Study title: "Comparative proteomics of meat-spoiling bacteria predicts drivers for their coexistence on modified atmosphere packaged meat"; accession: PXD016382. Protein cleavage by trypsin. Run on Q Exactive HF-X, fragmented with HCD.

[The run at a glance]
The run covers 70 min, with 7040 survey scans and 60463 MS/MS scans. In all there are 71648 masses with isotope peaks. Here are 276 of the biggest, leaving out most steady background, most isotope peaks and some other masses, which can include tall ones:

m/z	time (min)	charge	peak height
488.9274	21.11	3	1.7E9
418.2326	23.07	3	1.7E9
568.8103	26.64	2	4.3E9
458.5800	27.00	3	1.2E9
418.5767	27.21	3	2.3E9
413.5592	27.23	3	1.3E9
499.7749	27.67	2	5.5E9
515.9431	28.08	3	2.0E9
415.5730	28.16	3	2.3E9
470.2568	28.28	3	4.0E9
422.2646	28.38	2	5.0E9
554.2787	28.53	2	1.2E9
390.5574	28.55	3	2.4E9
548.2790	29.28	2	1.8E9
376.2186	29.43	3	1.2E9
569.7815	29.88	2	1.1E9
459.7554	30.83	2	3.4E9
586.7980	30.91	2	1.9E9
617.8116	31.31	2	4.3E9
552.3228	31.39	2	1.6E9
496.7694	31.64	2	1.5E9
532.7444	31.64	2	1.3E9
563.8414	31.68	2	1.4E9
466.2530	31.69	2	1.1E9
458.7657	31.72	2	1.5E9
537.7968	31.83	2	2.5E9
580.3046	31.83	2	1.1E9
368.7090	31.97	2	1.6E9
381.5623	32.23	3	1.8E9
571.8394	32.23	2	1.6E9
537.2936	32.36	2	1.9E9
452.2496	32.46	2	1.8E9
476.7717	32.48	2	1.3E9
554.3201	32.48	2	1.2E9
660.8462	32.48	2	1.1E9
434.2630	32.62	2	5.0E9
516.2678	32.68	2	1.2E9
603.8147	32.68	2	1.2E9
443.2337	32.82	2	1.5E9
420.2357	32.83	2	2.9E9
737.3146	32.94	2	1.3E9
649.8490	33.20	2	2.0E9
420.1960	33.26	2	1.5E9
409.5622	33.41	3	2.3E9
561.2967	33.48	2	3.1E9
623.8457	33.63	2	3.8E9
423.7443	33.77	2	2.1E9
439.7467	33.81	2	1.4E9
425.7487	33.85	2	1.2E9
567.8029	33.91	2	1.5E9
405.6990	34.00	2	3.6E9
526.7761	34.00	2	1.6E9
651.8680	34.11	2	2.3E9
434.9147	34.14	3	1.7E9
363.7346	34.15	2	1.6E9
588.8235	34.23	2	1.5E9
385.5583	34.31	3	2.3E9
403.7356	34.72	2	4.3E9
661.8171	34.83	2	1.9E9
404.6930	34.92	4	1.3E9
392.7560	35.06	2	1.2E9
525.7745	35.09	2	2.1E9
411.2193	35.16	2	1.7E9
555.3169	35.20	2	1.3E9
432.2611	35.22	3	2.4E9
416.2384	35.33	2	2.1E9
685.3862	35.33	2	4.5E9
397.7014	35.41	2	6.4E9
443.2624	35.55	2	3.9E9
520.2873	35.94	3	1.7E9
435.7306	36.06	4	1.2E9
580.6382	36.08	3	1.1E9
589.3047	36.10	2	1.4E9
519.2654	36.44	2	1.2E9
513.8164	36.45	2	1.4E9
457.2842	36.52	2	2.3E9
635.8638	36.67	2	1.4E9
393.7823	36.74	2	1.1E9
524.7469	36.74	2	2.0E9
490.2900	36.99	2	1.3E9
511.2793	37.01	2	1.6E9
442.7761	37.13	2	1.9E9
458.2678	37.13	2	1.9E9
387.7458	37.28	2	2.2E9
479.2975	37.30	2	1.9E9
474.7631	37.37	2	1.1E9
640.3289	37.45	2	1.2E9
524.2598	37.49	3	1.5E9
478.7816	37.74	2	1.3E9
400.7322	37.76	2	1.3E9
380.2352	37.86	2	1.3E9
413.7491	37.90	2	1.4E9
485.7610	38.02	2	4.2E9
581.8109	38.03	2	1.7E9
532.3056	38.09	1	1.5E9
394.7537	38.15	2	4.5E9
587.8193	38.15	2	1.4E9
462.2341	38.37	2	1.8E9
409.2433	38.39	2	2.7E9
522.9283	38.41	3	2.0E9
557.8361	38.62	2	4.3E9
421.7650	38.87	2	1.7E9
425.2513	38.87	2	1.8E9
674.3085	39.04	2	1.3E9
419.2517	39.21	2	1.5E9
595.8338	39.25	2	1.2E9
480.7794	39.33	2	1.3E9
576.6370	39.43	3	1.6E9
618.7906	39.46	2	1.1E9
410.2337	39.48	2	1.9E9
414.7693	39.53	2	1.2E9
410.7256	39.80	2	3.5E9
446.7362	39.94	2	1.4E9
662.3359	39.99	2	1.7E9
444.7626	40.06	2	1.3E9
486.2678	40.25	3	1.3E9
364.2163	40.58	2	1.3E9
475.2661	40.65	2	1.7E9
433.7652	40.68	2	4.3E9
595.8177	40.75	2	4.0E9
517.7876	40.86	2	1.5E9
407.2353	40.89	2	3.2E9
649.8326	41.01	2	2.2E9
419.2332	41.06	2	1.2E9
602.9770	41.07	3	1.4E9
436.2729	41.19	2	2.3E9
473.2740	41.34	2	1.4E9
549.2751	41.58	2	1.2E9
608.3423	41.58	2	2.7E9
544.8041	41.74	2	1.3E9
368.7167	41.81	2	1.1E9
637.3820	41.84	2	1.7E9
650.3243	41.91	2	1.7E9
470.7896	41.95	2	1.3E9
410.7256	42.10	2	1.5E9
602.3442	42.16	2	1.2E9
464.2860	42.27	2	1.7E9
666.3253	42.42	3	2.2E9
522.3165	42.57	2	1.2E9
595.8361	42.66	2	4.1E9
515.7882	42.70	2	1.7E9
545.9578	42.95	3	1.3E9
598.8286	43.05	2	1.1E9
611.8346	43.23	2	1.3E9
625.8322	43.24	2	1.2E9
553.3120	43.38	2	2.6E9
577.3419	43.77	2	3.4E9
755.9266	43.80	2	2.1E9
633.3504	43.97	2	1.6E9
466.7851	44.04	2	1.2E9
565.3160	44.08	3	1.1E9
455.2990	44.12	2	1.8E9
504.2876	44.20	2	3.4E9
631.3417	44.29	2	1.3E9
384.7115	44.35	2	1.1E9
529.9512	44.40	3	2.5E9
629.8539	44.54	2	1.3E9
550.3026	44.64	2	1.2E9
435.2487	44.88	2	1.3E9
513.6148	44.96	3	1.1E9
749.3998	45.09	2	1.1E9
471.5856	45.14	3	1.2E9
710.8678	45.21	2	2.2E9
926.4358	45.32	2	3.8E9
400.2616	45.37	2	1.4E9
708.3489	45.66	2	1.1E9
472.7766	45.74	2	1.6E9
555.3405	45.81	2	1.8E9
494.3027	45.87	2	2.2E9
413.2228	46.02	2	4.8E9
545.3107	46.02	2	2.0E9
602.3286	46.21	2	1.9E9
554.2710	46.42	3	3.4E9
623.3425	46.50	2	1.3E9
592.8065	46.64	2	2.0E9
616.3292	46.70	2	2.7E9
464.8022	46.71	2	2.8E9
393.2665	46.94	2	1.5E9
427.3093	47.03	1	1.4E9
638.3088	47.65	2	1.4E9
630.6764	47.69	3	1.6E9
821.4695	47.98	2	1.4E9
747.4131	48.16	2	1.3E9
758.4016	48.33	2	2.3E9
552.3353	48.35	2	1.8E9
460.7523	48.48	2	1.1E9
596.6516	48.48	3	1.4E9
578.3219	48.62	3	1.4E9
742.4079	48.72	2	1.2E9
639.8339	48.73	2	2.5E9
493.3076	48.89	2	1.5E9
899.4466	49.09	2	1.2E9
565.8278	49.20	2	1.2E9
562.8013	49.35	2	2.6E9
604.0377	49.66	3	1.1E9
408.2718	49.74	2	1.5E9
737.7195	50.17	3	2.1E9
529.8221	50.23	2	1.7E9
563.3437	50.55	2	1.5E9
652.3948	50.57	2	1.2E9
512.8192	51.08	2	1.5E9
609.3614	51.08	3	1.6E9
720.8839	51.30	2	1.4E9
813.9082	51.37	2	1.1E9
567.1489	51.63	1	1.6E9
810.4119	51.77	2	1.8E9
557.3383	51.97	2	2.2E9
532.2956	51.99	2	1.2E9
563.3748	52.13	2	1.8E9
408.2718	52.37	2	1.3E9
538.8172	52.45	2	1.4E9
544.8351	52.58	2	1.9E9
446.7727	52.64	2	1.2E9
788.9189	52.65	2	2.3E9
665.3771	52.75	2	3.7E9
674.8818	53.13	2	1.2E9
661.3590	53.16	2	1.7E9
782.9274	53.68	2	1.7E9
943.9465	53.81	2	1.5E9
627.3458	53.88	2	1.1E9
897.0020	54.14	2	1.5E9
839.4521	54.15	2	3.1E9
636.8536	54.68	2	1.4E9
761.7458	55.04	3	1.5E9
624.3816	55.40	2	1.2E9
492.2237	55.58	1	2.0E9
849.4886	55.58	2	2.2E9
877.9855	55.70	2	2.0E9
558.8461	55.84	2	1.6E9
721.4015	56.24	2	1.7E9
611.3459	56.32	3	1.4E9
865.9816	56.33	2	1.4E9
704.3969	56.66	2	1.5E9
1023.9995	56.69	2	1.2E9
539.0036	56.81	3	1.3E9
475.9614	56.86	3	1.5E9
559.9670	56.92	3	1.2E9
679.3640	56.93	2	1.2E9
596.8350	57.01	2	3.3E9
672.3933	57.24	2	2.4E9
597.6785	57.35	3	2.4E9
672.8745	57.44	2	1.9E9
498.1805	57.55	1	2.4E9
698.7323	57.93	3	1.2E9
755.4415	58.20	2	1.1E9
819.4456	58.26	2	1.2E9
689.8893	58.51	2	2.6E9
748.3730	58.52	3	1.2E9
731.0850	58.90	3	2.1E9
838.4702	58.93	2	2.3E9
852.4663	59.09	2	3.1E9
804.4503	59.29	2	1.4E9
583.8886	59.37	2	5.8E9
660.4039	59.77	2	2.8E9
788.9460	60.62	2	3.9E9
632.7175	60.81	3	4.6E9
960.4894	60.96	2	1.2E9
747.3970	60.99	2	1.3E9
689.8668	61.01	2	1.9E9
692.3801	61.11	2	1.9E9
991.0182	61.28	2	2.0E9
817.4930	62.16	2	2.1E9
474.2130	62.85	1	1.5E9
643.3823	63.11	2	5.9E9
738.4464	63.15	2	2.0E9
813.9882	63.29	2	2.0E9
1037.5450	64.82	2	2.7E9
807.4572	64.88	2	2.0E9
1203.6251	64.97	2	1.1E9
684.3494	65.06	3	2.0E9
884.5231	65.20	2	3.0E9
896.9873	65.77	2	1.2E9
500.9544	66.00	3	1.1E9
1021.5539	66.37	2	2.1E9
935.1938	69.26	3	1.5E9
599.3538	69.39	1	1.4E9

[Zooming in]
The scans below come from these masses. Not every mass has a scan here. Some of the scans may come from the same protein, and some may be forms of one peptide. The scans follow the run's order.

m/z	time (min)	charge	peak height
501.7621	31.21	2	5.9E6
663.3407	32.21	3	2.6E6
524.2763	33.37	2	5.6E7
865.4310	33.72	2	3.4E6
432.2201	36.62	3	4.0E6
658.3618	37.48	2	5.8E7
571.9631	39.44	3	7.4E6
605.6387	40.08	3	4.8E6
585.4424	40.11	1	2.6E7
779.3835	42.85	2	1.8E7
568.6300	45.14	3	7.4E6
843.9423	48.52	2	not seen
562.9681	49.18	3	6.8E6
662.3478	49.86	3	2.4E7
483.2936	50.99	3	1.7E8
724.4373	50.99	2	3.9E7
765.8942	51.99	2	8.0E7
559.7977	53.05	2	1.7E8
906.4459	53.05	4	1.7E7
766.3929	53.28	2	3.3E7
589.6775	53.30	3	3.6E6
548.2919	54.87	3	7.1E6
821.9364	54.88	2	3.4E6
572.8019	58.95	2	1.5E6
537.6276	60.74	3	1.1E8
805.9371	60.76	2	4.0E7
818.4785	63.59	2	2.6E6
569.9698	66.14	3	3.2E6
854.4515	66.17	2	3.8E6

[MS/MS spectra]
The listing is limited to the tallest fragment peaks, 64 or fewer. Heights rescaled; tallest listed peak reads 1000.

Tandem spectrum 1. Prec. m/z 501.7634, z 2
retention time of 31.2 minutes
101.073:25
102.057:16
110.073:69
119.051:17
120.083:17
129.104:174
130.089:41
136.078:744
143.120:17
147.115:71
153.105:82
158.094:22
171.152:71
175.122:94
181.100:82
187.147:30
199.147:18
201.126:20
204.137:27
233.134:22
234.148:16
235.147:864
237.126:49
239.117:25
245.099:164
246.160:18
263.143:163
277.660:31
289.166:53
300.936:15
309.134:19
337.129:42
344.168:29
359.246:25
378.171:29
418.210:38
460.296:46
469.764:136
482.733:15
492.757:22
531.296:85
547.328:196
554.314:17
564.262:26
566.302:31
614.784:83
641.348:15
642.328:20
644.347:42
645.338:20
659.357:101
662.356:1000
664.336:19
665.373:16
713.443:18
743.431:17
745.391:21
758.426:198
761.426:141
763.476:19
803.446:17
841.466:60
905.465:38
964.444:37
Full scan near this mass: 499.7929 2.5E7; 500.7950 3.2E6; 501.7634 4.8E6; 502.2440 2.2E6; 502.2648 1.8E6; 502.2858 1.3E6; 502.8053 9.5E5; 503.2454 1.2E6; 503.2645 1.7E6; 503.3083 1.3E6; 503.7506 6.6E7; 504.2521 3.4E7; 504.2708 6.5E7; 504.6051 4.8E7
Assignment: PM[Oxidation]VQLEGGR, probability 0.99
Fragment matches:
ion	m/z
immonium Q	101.07
immonium E	102.06
y1-NH3	158.09
y1	175.12
b2-CH4SO	181.10
b2	245.10
y3	289.17
b3	344.17
y4	418.21
p-CH4SO++	469.76
p-H2O++	492.76
y5	531.30
y6-H2O	641.35
y6-NH3	642.33
y6	659.36
y7	758.43
y8-CH4SO	841.47
y8	905.47

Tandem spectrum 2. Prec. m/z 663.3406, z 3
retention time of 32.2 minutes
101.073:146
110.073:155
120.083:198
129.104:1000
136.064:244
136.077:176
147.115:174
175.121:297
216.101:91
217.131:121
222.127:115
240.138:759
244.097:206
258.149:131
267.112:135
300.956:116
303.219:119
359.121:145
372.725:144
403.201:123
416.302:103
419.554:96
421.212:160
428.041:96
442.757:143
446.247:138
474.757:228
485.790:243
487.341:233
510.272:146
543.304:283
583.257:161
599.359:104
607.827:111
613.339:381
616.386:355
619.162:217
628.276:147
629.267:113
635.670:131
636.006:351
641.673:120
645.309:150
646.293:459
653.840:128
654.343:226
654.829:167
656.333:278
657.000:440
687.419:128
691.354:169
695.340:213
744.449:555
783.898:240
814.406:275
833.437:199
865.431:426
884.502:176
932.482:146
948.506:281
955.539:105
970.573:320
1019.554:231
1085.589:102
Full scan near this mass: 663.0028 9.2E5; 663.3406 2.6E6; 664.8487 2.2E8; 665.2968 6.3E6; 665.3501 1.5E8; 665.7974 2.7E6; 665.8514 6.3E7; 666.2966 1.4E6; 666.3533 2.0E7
Assignment: EKYGQSFQAGM[Oxidation]GAEAIKR selected as M+1, probability 0.99
Fragment matches:
ion	m/z
immonium Q	101.07
immonium F	120.08
immonium Y	136.08
y1	175.12
int(QS)	216.10
b2-H2O	240.14
b2	258.15
y2	303.22
y7++	372.73
b3-H2O	403.20
y3	416.30
b3	421.21
y9-CH4SO++	442.76
y8++	446.25
y9++	474.76
y4	487.34
y10++	510.27
y5-NH3	599.36
y5	616.39
p-CH4SO+++	641.67
p-H2O+++	657.00
y6	687.42
y13++	691.35
y7	744.45
y15++	783.90
y16-CH4SO++	833.44
y16++	865.43
y9-CH4SO	884.50
y9	948.51
y10-CH4SO	955.54
y10	1019.55

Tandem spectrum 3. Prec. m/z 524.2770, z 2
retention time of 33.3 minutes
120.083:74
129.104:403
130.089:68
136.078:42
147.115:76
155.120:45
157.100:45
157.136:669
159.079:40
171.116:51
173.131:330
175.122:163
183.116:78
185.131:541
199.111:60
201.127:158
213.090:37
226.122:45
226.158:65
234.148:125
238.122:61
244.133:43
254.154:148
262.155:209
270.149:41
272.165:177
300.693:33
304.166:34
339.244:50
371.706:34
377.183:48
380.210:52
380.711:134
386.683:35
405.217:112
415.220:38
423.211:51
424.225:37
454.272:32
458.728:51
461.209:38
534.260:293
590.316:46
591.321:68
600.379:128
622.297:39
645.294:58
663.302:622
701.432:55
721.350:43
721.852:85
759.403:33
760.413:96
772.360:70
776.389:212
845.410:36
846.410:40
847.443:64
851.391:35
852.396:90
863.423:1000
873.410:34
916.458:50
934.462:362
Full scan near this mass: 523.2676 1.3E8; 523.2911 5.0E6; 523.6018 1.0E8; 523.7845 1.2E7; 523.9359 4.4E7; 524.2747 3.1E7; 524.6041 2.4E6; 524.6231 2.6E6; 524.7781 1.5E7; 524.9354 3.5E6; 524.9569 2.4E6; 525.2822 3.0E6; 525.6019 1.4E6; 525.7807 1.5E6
Assignment: LASLEETER, probability 0.99
Fragment matches:
ion	m/z
a2	157.14
int(AS)	159.08
int(SL-CO)	173.13
y1	175.12
int(SL-H2O)	183.12
b2	185.13
int(SL)	201.13
b3-H2O	254.15
b3	272.17
y2	304.17
y3	405.22
y7-H2O++	423.21
y8-H2O++	458.73
y4	534.26
y5-H2O	645.29
y5	663.30
y6	776.39
y7-H2O	845.41
y7	863.42
y8-H2O	916.46
y8	934.46

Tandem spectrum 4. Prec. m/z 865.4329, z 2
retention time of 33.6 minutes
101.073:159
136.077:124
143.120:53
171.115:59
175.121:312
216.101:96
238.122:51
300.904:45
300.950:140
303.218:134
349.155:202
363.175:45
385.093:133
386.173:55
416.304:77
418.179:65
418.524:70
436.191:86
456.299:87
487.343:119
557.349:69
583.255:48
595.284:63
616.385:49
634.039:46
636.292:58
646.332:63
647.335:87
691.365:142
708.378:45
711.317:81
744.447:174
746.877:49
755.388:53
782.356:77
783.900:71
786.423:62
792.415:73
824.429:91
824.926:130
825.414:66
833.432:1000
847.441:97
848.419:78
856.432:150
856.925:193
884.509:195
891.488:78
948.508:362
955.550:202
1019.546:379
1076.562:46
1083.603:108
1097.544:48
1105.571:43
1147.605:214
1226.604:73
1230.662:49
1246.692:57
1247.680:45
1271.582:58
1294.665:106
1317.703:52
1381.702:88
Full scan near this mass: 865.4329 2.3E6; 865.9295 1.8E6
Assignment: YGQSFQAGM[Oxidation]GAEAIKR, probability 0.99
Fragment matches:
ion	m/z
immonium Q	101.07
immonium Y	136.08
y1	175.12
y2	303.22
b3	349.16
y3	416.30
b4-H2O	418.18
b4	436.19
y4	487.34
b5	583.26
y5	616.39
y13++	691.37
b6	711.32
y7	744.45
y14-NH3++	746.88
y14++	755.39
b7	782.36
y15++	783.90
p-CH4SO++	833.43
p-H2O++	856.43
p-NH3++	856.93
y9-CH4SO	884.51
y8	891.49
y9	948.51
y10-CH4SO	955.55
y10	1019.55
y11-CH4SO	1083.60
y11	1147.61
y12	1294.67
y13-CH4SO	1317.70
y13	1381.70

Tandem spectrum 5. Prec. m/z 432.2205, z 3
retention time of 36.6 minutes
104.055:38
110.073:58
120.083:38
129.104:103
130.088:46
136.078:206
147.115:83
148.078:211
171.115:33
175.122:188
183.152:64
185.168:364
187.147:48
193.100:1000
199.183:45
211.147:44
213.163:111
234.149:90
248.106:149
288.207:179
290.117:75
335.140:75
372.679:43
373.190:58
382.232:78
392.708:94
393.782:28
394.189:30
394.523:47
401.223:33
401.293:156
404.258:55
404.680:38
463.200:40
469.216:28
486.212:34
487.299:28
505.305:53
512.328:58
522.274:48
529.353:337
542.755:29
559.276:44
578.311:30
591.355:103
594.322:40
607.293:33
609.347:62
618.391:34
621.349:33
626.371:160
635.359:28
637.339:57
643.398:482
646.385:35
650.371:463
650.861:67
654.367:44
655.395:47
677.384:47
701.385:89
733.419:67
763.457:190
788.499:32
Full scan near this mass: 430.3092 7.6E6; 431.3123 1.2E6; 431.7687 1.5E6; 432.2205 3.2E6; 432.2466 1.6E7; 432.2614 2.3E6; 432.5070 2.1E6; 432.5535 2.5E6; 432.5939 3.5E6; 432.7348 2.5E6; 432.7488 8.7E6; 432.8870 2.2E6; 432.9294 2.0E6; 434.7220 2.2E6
Assignment: LPLYHM[Oxidation]DAYR, probability 0.90
Fragment matches:
ion	m/z
immonium M	104.06
immonium H	110.07
immonium Y	136.08
y1	175.12
a2	183.15
b2	211.15
y6-CH4SO++	372.68
y9+++	394.52
y6++	404.68
y7++	486.21
b4	487.30
y8++	542.76
y5-CH4SO	607.29
Probably mixed in: LGGAHAAVITAVSK (3+, m/z 432.26): y1 147.12, b2 171.12, y2 234.15, y4 404.26, y5 505.31, b7 578.31, y6 618.39, b8 677.38, y8 788.50

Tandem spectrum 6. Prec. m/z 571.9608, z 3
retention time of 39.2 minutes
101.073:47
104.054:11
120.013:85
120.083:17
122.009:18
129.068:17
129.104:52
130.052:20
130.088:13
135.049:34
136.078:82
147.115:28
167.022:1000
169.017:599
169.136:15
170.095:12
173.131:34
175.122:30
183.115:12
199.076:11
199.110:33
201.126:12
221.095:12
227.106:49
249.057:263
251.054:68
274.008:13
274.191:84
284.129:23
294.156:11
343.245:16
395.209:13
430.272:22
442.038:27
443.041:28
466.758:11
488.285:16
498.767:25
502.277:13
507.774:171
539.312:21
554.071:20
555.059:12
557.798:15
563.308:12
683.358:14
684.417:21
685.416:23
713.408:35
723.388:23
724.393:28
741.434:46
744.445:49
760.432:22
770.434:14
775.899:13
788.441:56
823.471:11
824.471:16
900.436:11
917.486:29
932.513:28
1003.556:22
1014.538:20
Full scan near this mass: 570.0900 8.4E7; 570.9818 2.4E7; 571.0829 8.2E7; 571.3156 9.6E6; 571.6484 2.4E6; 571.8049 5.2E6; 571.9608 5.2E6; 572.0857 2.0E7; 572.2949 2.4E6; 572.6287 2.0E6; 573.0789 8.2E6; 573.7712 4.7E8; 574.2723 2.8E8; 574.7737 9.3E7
Relative to scan 4, the neutral mass is about 15.99 Da lighter. The peaks in common include scan 4's y1 and y7. Shifted by that mass, divided by the ion's charge: scan 4's y9 to 932.51, y10 to 1003.56, y13++ to 683.36, y15++ to 775.90.
Assignment: YGQSFQAGMGAEAIKR, probability 0.90
Fragment matches:
ion	m/z
immonium Q	101.07
immonium M	104.05
immonium F	120.08
immonium Y	136.08
y1	175.12
b2	221.10
y9++	466.76
y10++	502.28
y11-NH3++	557.80
y13++	683.36
y7	744.45
y15++	775.90
y9	932.51
y10	1003.56

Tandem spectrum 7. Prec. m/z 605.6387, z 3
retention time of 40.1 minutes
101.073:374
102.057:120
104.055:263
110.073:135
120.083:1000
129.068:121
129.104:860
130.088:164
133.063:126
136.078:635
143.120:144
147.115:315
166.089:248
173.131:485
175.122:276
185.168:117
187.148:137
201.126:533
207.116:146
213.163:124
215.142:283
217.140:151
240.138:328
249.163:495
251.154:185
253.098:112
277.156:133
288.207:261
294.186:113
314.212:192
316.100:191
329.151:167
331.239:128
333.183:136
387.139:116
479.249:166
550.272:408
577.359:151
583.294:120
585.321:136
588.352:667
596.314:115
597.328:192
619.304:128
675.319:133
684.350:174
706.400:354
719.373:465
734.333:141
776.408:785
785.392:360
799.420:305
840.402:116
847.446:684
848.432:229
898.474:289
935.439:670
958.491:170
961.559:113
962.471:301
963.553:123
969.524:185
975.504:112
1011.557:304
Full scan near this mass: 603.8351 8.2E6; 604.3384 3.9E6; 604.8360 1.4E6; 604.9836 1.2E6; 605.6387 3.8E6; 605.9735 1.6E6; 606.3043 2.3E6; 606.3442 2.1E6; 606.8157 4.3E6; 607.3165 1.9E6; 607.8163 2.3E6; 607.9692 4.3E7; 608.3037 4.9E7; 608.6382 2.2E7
Assignment: EKYGQSFQAGMGAEAIK, probability 0.90
Fragment matches:
ion	m/z
immonium Q	101.07
a1	102.06
immonium M	104.06
immonium F	120.08
y1-H2O	129.10
y1-NH3	130.09
immonium Y	136.08
y1	147.12
b2-H2O	240.14
y3-NH3	314.21
int(GAEA)	329.15
y3	331.24
y10-H2O++	479.25
b6-H2O	675.32
y8	776.41
b7	840.40
y9	847.45
y10	975.50

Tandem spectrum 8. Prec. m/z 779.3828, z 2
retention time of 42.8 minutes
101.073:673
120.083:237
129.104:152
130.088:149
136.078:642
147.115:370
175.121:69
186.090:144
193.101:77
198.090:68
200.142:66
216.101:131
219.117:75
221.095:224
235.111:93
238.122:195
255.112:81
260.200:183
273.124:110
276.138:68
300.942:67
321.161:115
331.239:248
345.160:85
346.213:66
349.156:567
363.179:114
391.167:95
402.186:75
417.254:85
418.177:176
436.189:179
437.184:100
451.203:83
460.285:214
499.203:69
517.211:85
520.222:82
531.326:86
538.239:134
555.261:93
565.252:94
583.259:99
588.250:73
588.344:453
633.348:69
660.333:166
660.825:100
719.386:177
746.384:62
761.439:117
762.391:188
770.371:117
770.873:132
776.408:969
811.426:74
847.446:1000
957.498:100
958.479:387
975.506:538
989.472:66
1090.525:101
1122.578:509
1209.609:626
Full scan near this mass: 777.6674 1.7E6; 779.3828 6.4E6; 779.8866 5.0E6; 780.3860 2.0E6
Against scan 6, the neutral mass is about 156.11 Da lighter. The peaks in common include scan 6's b2. Shifted by that mass: scan 6's y7 to 588.34 (y6 here), y9 to 776.41 (y8 here), y10 to 847.45 (y9 here).
Assignment: YGQSFQAGMGAEAIK, probability 0.99
Fragment matches:
ion	m/z
immonium Q	101.07
immonium F	120.08
y1-H2O	129.10
y1-NH3	130.09
immonium Y	136.08
y1	147.12
int(GQ)	186.09
a2	193.10
int(QS-H2O)	198.09
int(QS)	216.10
b2	221.10
int(SF)	235.11
int(GQS-H2O)	255.11
y2	260.20
int(GQS)	273.12
int(FQ)	276.14
a3	321.16
y3	331.24
b3	349.16
b4-H2O	418.18
b4	436.19
y4	460.29
y5	531.33
a5	555.26
b5-H2O	565.25
b5	583.26
y6	588.34
y13-H2O++	660.33
y13-NH3++	660.83
y7	719.39
p-H2O++	770.37
p-NH3++	770.87
y8	776.41
y9	847.45
y10-H2O	957.50
y10-NH3	958.48
y10	975.51
y11	1122.58
y12	1209.61

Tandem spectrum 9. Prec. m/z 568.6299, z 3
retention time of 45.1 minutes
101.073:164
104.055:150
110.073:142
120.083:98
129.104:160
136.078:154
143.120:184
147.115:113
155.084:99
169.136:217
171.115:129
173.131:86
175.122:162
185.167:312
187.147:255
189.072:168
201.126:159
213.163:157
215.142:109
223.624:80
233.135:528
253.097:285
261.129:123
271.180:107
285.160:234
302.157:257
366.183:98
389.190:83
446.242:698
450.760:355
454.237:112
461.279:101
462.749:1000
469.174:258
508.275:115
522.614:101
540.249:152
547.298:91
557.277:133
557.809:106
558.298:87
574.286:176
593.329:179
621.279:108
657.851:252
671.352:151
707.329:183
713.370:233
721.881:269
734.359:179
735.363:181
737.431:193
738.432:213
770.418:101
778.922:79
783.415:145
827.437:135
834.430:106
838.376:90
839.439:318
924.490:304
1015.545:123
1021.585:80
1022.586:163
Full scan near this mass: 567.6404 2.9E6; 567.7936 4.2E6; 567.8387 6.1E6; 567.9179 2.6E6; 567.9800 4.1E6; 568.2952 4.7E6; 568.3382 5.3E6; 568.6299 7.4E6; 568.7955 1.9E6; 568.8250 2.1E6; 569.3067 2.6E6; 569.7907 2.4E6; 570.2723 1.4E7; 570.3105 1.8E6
Assignment: M[Oxidation]LQEAVDGLIDNGRR selected as M+1, probability 0.99
Fragment matches:
ion	m/z
immonium Q	101.07
immonium M	104.06
y1	175.12
a2	233.14
b2	261.13
b3	389.19
y8++	450.76
b4-CH4SO	454.24
y9++	508.28
y10++	557.81
y11++	593.33
y12++	657.85
y13++	721.88
y9	1015.55

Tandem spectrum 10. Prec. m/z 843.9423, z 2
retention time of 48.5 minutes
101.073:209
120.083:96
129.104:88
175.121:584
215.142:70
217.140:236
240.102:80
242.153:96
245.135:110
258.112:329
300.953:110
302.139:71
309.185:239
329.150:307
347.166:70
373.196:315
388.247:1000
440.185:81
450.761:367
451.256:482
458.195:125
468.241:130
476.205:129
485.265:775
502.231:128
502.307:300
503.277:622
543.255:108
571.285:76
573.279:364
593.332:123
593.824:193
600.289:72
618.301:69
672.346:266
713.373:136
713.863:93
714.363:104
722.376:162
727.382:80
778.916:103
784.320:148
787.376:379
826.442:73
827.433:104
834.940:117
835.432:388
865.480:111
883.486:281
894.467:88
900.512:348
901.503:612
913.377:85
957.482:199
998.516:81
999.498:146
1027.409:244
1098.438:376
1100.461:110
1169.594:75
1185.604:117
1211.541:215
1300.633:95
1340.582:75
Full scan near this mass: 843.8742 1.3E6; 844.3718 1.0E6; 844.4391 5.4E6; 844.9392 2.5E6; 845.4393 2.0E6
Assignment: MLQEAVDGLIDNGRR, probability 0.99
Fragment matches:
ion	m/z
immonium Q	101.07
y1	175.12
a2	217.14
int(QE-H2O)	240.10
int(LQ)	242.15
b2	245.14
int(QE)	258.11
int(QEA)	329.15
b3	373.20
y3	388.25
y8++	450.76
y4-NH3	485.27
b5	573.28
y11++	593.33
y5-NH3	600.29
b6	672.35
y6-NH3	713.37
b7	787.38
p-H2O++	834.94
p-NH3++	835.43
y8-NH3	883.49
y8	900.51
b9	957.48
y9-NH3	998.52
b11	1185.60

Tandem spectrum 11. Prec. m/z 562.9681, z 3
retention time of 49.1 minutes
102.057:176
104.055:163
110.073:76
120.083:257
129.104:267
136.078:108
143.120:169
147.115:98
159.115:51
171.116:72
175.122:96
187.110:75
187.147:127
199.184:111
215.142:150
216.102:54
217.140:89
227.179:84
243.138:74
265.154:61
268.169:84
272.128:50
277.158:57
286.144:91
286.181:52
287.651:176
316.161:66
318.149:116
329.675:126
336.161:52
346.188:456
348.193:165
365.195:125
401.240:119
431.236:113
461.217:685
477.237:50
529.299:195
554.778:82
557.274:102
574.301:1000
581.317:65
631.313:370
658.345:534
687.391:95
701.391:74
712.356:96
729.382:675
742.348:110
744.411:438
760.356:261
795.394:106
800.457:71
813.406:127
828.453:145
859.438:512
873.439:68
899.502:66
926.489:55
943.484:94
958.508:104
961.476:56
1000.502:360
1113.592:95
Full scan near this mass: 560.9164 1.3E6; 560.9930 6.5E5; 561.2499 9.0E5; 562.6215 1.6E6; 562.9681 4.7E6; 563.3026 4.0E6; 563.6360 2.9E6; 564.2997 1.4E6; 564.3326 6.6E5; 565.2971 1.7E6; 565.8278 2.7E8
Assignment: RMLQEAVDGLIDNGR, probability 0.99
Fragment matches:
ion	m/z
immonium E	102.06
immonium M	104.06
int(AV-CO)	143.12
int(AV)	171.12
y1	175.12
int(LI-CO)	199.18
int(LI)	227.18
b4++	265.15
int(VDG)	272.13
int(AVD)	286.14
y5++	287.65
b5++	329.68
y3	346.19
b6++	365.20
b3	401.24
y4	461.22
b4	529.30
y5-NH3	557.27
y5	574.30
b5	658.35
y6	687.39
a6	701.39
b6-NH3	712.36
b6	729.38
y7	744.41
a7	800.46
b7	828.45
y8	859.44
b8	943.48
y9	958.51
b9	1000.50
b10	1113.59

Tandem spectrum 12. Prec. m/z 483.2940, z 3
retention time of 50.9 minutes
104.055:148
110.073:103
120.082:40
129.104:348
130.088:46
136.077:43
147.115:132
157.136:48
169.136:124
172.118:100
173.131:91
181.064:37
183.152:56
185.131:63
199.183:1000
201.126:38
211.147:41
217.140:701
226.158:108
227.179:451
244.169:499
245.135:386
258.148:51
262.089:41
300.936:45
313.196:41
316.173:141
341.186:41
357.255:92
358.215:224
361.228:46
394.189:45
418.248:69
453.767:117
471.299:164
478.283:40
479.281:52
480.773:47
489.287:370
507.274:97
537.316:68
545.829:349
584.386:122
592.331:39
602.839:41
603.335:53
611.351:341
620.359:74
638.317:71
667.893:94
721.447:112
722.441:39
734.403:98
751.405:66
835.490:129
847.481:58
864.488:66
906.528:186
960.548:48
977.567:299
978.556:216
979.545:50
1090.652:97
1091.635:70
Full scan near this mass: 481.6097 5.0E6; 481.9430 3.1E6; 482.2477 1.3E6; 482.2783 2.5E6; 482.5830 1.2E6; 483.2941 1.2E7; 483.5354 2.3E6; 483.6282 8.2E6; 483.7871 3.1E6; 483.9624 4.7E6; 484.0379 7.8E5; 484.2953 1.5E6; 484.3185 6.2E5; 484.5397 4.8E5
Assignment: ILMLAANHILNPK, probability 0.99
Fragment matches:
ion	m/z
immonium M	104.06
immonium H	110.07
y1-H2O	129.10
y1-NH3	130.09
y1	147.12
int(LA-CO)	157.14
int(LA)	185.13
a2	199.18
int(LM-CO)	217.14
y2-H2O	226.16
b2	227.18
y2	244.17
int(LM)	245.14
int(MLA)	316.17
y3-NH3	341.19
b3	358.22
y6++	361.23
int(AANH)	394.19
y7++	418.25
y8++	453.77
b4	471.30
int(NHIL)	478.28
b9-NH3++	480.77
b9++	489.29
b10-NH3++	537.32
b10++	545.83
y5	584.39
y11-NH3++	602.84
y11-NH3++ 13C	603.34
y11++	611.35
y12++	667.89
y6	721.45
y7	835.49
b8	864.49
y8	906.53
b9-NH3	960.55
b9	977.57
b10	1090.65

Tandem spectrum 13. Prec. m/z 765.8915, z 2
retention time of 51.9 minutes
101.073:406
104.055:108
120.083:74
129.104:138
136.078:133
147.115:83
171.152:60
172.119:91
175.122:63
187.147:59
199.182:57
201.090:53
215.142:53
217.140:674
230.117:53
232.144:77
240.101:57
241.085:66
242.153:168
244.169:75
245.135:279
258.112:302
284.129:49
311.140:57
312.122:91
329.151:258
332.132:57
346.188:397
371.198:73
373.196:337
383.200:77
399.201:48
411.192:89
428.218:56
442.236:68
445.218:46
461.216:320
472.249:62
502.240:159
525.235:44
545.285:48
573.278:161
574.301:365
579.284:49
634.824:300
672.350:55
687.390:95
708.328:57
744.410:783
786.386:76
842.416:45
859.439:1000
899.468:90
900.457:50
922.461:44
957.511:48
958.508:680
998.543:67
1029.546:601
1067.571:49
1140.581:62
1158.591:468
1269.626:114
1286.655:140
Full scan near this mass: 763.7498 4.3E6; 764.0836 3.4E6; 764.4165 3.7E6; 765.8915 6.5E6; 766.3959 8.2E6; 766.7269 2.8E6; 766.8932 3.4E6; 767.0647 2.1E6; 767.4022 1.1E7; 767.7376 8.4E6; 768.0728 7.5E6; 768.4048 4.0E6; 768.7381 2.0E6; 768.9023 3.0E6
Against scan 10, this peptide measures about 156.10 Da lighter. Shared peaks include scan 10's b2, b3, b5, b6 and y1. Moved by the same mass: scan 10's y3 to 232.14 (y2 here), y8 to 744.41 (y7 here).
Assignment: MLQEAVDGLIDNGR, probability 0.99
Fragment matches:
ion	m/z
immonium Q	101.07
immonium M	104.06
y1	175.12
int(EA)	201.09
a2	217.14
int(QE-CO)	230.12
y2	232.14
int(QE-H2O)	240.10
int(LQ)	242.15
b2	245.14
int(QE)	258.11
int(QEA-H2O)	311.14
int(QEA)	329.15
y3	346.19
int(LQE)	371.20
b3	373.20
int(QEAV)	428.22
int(LQEA)	442.24
y4	461.22
b4	502.24
a5	545.29
b5	573.28
y5	574.30
y12-H2O++	634.82
b6	672.35
y6	687.39
y7	744.41
y8-NH3	842.42
y8	859.44
y9	958.51
y10	1029.55
y11-H2O	1140.58
y11	1158.59
y12-NH3	1269.63
y12	1286.66

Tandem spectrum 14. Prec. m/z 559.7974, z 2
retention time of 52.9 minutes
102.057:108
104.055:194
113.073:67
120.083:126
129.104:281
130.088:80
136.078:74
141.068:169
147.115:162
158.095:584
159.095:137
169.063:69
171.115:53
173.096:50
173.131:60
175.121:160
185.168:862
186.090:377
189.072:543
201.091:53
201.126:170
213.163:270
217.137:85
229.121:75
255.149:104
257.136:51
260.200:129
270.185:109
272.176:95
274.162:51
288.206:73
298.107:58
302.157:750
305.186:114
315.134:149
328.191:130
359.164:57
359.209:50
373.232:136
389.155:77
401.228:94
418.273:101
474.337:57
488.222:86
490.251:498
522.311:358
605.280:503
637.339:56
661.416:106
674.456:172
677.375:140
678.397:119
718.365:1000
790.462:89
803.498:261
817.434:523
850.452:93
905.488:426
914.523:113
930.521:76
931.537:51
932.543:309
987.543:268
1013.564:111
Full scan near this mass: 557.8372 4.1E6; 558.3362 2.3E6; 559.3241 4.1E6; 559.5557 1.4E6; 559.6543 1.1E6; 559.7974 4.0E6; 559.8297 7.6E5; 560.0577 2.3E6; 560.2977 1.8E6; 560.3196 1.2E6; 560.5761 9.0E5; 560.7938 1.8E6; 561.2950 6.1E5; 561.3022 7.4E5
Assignment: MGLVLDMSPR, probability 0.99
Fragment matches:
ion	m/z
immonium M	104.06
y1-NH3	158.10
int(GL)	171.12
y1	175.12
int(LV-CO)	185.17
b2	189.07
int(LD-CO)	201.13
int(LV)	213.16
int(LD)	229.12
y2-NH3	255.15
int(GLV)	270.19
y2	272.18
a3	274.16
b3	302.16
int(VLD)	328.19
y3	359.21
a4	373.23
b4	401.23
y4	490.25
y5	605.28
y6	718.37
y7	817.43
y8	930.52
y9	987.54

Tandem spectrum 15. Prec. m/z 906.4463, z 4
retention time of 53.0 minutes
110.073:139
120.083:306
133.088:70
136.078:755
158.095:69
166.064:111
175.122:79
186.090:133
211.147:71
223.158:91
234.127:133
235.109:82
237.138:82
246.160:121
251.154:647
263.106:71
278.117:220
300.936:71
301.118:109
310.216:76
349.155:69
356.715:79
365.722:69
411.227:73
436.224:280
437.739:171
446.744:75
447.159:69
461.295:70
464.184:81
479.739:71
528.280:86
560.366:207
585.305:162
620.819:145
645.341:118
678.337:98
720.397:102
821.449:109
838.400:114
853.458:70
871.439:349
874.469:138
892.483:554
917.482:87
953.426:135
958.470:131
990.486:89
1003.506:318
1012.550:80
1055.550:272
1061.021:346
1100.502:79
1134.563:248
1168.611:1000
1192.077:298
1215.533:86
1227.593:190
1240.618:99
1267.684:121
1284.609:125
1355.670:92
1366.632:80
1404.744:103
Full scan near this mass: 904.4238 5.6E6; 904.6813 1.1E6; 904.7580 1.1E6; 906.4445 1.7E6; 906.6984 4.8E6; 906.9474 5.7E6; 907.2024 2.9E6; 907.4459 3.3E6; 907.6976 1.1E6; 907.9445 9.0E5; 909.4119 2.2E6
Assignment: LHPLVC[Carbamidomethyl]TAYNADFDGDQMAVHVPLSPEAQAEAR, probability 0.99
Fragment matches:
ion	m/z
immonium H	110.07
immonium F	120.08
immonium Y	136.08
y1-NH3	158.10
y1	175.12
int(NA)	186.09
int(PL)	211.15
a2	223.16
int(AY)	235.11
int(VH)	237.14
y2	246.16
b2	251.15
int(DF)	263.11
int(YN)	278.12
int(NAD)	301.12
int(PLV)	310.22
int(AYN)	349.16
b7++	411.23
y8++	436.22
b8-H2O++	437.74
b8++	446.74
b4	461.30
int(YNAD)	464.18
y9++	479.74
b9++	528.28
b5	560.37
b10++	585.31
b11++	620.82
y6	645.34
b12++	678.34
b6	720.40
b7	821.45
y16++	853.46
y8	871.44
b8-H2O	874.47
b8	892.48
y17++	917.48
y9	958.47
y19++	1003.51
b9	1055.55
y20++	1061.02
y21++	1134.56
y11	1168.61
y22++	1192.08
y23++	1227.59
y12	1267.68
y24++	1284.61
b12	1355.67
y13	1404.74

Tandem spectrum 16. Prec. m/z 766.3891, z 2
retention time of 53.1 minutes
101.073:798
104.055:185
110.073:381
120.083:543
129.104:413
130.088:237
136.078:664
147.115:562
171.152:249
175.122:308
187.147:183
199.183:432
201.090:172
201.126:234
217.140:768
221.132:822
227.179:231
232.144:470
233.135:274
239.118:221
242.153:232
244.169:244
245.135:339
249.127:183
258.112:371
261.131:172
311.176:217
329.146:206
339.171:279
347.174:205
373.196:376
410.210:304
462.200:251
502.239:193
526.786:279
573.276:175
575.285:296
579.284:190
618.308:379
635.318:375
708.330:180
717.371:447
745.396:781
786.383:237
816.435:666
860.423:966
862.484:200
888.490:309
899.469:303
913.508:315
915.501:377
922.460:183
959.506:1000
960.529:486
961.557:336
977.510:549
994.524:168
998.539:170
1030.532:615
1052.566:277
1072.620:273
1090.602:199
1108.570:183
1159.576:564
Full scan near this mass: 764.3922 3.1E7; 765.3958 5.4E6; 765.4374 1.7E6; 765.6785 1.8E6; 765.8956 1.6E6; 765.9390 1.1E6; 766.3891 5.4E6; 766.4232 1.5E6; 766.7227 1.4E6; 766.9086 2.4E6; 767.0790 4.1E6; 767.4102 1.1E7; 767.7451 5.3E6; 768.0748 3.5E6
Compared with scan 13, the neutral mass is about 1.00 Da heavier. Recurring here: scan 13's b2, b3, b4, b5, y1 and y2. Shifted by that mass: scan 13's y3 to 347.17, y4 to 462.20, y5 to 575.29, y7 to 745.40, y8 to 860.42.
Assignment: MLQEAVDGLIDN[Deamidated]GR, probability 0.99
Fragment matches:
ion	m/z
immonium Q	101.07
immonium M	104.06
y1	175.12
a2	217.14
y2	232.14
b2	245.14
y3	347.17
b3	373.20
y4	462.20
b4	502.24
b5	573.28
y5	575.29
y12-H2O++	635.32
y7	745.40
y8	860.42
y10	1030.53
b10-H2O	1052.57
y11	1159.58

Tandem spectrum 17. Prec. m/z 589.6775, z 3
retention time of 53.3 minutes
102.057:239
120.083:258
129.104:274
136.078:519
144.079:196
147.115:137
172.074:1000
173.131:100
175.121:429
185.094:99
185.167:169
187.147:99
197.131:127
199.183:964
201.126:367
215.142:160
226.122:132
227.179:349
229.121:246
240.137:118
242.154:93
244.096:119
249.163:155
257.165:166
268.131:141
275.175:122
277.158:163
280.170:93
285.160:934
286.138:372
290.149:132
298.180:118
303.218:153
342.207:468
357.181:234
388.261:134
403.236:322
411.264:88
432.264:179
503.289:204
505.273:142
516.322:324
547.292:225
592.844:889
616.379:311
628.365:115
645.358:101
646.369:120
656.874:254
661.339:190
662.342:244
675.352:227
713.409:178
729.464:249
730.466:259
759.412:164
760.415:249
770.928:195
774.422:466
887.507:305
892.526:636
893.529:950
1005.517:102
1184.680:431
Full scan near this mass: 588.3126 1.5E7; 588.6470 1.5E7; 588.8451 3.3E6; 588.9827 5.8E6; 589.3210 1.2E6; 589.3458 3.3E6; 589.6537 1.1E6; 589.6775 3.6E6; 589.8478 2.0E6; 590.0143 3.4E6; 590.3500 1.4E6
Assignment: LLDLGAPSIIVQN[Deamidated]EKR, probability 0.99
Fragment matches:
ion	m/z
immonium E	102.06
y1	175.12
a2	199.18
int(GAP)	226.12
b2	227.18
int(LGA)	242.15
int(PSI-H2O)	280.17
int(PSI)	298.18
y2	303.22
b3	342.21
int(DLGA)	357.18
int(PSII)	411.26
y3	432.26
y4	547.29
y10++	592.84
y11++	628.37
y12++	656.87
y5	675.35
y14++	770.93
y6	774.42
y7	887.51
y10	1184.68

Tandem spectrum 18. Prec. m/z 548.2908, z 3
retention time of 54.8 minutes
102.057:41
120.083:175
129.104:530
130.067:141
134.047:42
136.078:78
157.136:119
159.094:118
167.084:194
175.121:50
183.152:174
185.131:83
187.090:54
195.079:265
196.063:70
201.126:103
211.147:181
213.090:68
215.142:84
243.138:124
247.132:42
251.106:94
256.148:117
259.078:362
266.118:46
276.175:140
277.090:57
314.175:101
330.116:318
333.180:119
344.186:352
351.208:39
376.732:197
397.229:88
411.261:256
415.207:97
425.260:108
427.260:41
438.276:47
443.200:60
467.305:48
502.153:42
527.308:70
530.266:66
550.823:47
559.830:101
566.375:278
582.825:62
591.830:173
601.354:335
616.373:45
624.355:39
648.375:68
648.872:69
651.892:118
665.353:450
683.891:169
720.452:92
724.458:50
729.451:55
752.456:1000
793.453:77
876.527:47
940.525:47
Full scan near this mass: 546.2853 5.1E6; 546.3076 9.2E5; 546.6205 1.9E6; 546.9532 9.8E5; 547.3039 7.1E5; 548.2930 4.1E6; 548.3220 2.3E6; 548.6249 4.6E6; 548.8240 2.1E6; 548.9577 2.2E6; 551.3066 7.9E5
Assignment: EM[Oxidation]AIELFKPFVM[Oxidation]R, probability 0.99
Fragment matches:
ion	m/z
a1	102.06
immonium F	120.08
y1	175.12
b2-CH4SO	213.09
b2-H2O	259.08
b2	277.09
int(AIE)	314.18
b3-H2O	330.12
y5++	333.18
y6++	397.23
int(AIEL)	427.26
b4-H2O	443.20
y8++	527.31
y9-CH4SO++	559.83
y9-H2O++	582.83
y9++	591.83
y5-CH4SO	601.35
y10-CH4SO++	616.37
y10++	648.38
y10++ 13C	648.87
y11-CH4SO++	651.89
y5	665.35
y11++	683.89
y6-CH4SO	729.45
y6	793.45
y7-CH4SO	876.53
y7	940.53
Probably mixed in: KPQIVWPLD (2+, m/z 548.32): y1 134.05, y2 247.13, y3 344.19, b4 467.31, y4 530.27, b5 566.38, b6 752.46

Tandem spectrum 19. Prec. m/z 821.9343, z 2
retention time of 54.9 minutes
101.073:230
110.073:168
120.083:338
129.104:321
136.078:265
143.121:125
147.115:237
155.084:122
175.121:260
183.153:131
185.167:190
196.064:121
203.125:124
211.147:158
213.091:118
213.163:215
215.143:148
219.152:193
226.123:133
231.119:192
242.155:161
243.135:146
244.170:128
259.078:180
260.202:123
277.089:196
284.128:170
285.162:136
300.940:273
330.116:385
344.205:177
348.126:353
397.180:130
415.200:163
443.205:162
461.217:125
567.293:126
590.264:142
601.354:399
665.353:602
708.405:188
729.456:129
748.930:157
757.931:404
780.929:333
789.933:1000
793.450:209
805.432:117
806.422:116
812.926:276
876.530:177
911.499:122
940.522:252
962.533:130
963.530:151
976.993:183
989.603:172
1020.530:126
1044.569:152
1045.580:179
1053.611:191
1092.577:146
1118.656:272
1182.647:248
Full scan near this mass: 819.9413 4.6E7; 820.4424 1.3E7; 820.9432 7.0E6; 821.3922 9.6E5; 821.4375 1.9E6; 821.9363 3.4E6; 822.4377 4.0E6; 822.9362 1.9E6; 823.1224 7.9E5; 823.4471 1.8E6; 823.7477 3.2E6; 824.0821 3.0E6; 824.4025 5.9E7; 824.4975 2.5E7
The same neutral mass as scan 18, in a different charge state and at about the same time. The peaks in common include scan 18's b2, y1, y5, y6 and y7.
Assignment: EM[Oxidation]AIELFKPFVM[Oxidation]R, probability 0.99
Fragment matches:
ion	m/z
immonium F	120.08
y1	175.12
b2-CH4SO	213.09
b2-H2O	259.08
b2	277.09
b3-CH4SO	284.13
b3-H2O	330.12
b3	348.13
b4-H2O	443.21
b4	461.22
b5	590.26
y5-CH4SO	601.35
y5	665.35
y6-CH4SO	729.46
p-CH4SO++	789.93
y6	793.45
p-H2O++	812.93
y7	940.52
y8-CH4SO	989.60
y8	1053.61
y9-CH4SO	1118.66
y9	1182.65

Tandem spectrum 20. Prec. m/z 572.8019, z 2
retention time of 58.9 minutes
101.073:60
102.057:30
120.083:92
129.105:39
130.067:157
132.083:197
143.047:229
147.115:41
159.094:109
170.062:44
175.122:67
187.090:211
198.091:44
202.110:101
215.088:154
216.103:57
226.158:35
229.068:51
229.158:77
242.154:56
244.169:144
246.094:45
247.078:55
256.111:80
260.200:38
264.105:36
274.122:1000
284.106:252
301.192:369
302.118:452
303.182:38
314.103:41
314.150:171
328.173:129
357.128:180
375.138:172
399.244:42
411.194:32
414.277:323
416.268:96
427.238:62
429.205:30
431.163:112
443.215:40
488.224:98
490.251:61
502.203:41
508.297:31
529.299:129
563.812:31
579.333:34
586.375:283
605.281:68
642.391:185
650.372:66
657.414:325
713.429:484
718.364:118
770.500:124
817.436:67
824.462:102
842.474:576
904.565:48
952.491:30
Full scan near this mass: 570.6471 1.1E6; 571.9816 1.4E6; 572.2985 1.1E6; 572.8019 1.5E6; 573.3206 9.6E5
Assignment: [Delta:H(2)C(2)]-MGLVLDMSPR, probability 0.35
Fragment matches:
ion	m/z
y1	175.12
a2	187.09
b2	215.09
b3	328.17
b4	427.24
y4	490.25
y5	605.28
y6	718.36
y7	817.44

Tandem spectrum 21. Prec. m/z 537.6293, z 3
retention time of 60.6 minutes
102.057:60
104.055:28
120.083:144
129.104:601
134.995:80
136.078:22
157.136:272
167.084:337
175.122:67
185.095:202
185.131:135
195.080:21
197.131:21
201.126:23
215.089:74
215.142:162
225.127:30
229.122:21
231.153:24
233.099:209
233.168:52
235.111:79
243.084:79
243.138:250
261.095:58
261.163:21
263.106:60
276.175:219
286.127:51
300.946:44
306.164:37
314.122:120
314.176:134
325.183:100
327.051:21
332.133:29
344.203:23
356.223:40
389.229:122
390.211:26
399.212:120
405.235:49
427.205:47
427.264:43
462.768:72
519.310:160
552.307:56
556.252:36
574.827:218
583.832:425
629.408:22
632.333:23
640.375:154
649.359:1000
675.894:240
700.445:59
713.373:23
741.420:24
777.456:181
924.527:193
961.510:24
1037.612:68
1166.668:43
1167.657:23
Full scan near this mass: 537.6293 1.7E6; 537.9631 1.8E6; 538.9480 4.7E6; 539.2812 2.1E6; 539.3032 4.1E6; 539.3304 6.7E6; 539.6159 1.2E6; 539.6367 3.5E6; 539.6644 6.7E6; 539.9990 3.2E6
Assignment: EMAIELFKPFVMR, probability 0.99
Fragment matches:
ion	m/z
a1	102.06
immonium M	104.06
immonium F	120.08
int(AI-CO)	157.14
y1	175.12
int(AI)	185.13
int(IE-CO)	215.14
int(IE-H2O)	225.13
a2	233.10
int(LF-CO)	233.17
b2-H2O	243.08
int(IE)	243.14
b2	261.10
int(LF)	261.16
int(FK)	276.18
y2	306.16
b3-H2O	314.12
int(AIE)	314.18
y5++	325.18
b3	332.13
int(PFV)	344.20
int(IEL)	356.22
y6++	389.23
int(ELF)	390.21
y3	405.24
b4-H2O	427.21
int(AIEL)	427.26
y7++	462.77
y8++	519.31
y4	552.31
b5-H2O	556.25
y9-H2O++	574.83
y9++	583.83
y5-NH3	632.33
y10++	640.38
y5	649.36
y11++	675.89
y12++	741.42
y6	777.46
y7	924.53
y8	1037.61

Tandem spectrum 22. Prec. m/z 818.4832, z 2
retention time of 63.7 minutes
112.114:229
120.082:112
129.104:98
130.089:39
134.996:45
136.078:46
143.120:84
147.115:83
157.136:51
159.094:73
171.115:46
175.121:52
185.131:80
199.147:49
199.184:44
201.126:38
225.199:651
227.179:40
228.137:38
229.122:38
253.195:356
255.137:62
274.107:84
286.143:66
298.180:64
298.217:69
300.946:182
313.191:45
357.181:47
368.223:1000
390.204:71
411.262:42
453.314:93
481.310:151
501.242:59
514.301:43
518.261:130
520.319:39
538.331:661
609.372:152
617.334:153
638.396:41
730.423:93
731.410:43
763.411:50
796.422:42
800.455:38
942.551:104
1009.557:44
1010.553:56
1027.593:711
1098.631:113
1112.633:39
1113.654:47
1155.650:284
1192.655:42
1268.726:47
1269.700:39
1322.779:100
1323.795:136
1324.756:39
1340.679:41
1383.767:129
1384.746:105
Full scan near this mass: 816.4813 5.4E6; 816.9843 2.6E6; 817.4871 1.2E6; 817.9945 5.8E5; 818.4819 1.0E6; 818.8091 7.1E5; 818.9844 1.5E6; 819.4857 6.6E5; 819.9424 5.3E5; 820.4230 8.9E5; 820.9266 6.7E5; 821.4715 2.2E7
Assignment: [Delta:H(2)C(2)]-LLDLGAPSIIVQNEK, probability 0.85
Fragment matches:
ion	m/z
a1	112.11
y1-H2O	129.10
y1-NH3	130.09
int(LG-CO)	143.12
y1	147.12
int(LG)	171.12
int(II-CO)	199.18
int(SI)	201.13
a2	225.20
int(II)	227.18
int(VQ)	228.14
int(LD)	229.12
b2	253.20
int(DLG)	286.14
int(PSI)	298.18
int(DLGA)	357.18
b3	368.22
y3	390.20
a4	453.31
b4	481.31
y4-NH3	501.24
y9++	514.30
y4	518.26
b5-H2O	520.32
b5	538.33
b6	609.37
y5	617.33
int(PSIIVQ)	638.40
y6	730.42
y9	1027.59
y10	1098.63
y11	1155.65
y13	1383.77

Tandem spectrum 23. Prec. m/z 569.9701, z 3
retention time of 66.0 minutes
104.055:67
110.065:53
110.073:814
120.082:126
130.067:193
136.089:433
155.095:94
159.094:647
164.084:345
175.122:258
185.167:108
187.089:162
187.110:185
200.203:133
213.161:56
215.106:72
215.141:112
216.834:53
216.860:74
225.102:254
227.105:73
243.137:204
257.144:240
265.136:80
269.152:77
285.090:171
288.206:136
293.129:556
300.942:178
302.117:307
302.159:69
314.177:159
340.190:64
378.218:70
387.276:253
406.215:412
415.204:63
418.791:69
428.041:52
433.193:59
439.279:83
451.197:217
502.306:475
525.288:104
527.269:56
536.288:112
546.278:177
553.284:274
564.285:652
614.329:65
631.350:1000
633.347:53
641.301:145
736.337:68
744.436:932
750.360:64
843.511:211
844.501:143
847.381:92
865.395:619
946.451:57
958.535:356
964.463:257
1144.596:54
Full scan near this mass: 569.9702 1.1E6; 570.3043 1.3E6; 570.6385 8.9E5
Assignment: HSPEIWDVLEDVIR, probability 0.99
Fragment matches:
ion	m/z
immonium H	110.07
immonium W	159.09
y1	175.12
int(VL-CO)	185.17
int(DV-CO)	187.11
int(VL)	213.16
int(DV)	215.11
int(EI-CO)	215.14
b2	225.10
int(PE)	227.11
int(EI)	243.14
y2	288.21
int(WD)	302.12
int(PEI)	340.19
y3	387.28
int(IWD)	415.20
b4	451.20
y4	502.31
a5	536.29
b5-H2O	546.28
b5	564.29
y5-NH3	614.33
y5	631.35
int(PEIWD)	641.30
y6	744.44
b6	750.36
y7	843.51
b7-H2O	847.38
b7	865.40
b8-H2O	946.45
y8	958.54
b8	964.46

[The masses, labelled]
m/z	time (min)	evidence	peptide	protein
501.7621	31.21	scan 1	PM[Oxidation]VQLEGGR	rpoC
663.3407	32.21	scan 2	EKYGQSFQAGM[Oxidation]GAEAIKR selected as M+1	rpoC
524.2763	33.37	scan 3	LASLEETER	tsaE
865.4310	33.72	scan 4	YGQSFQAGM[Oxidation]GAEAIKR	rpoC
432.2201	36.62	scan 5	LPLYHM[Oxidation]DAYR	tsaE
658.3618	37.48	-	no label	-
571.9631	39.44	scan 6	YGQSFQAGMGAEAIKR	rpoC
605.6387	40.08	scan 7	EKYGQSFQAGMGAEAIK	rpoC
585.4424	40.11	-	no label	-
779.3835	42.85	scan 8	YGQSFQAGMGAEAIK	rpoC
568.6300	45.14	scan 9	M[Oxidation]LQEAVDGLIDNGRR selected as M+1	rpoC
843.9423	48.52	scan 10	MLQEAVDGLIDNGRR	rpoC
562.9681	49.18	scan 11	RMLQEAVDGLIDNGR	rpoC
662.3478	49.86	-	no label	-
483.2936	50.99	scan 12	ILMLAANHILNPK	rpoC
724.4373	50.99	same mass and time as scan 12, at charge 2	ILMLAANHILNPK	rpoC
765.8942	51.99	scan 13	MLQEAVDGLIDNGR	rpoC
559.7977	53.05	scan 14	MGLVLDMSPR	rpoC
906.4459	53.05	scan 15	LHPLVC[Carbamidomethyl]TAYNADFDGDQMAVHVPLSPEAQAEAR	rpoC
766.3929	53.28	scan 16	MLQEAVDGLIDN[Deamidated]GR	rpoC
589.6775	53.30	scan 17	LLDLGAPSIIVQN[Deamidated]EKR	rpoC
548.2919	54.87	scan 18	EM[Oxidation]AIELFKPFVM[Oxidation]R	rpoC
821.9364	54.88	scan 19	EM[Oxidation]AIELFKPFVM[Oxidation]R	rpoC
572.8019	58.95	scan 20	[Delta:H(2)C(2)]-MGLVLDMSPR (only a guess)	rpoC, if the peptide is right
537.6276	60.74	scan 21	EMAIELFKPFVMR	rpoC
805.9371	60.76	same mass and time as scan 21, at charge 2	EMAIELFKPFVMR	rpoC
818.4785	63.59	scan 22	[Delta:H(2)C(2)]-LLDLGAPSIIVQNEK	rpoC
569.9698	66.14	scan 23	HSPEIWDVLEDVIR	rpoC
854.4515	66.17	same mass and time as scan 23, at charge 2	HSPEIWDVLEDVIR	rpoC

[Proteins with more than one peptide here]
- Scans 1, 2, 4, 6, 7, 8, 9, 10, 11, 12, 13, 14, 15, 16, 17, 18, 19, 21, 22 and 23: 15 peptides of DNA-directed RNA polymerase subunit beta' (rpoC, P77839). These scans cover residues 114-123, 160-177, 240-248, 271-301, 360-372, 393-406 and 438-483 of its 1053 residues. Scan 20 may belong here too.
- Scans 3 and 5: 2 peptides of tRNA threonylcarbamoyladenosine biosynthesis protein TsaE (tsaE, A0A1D2K4Q0). These scans cover residues 6-14 and 71-80 of its 151 residues.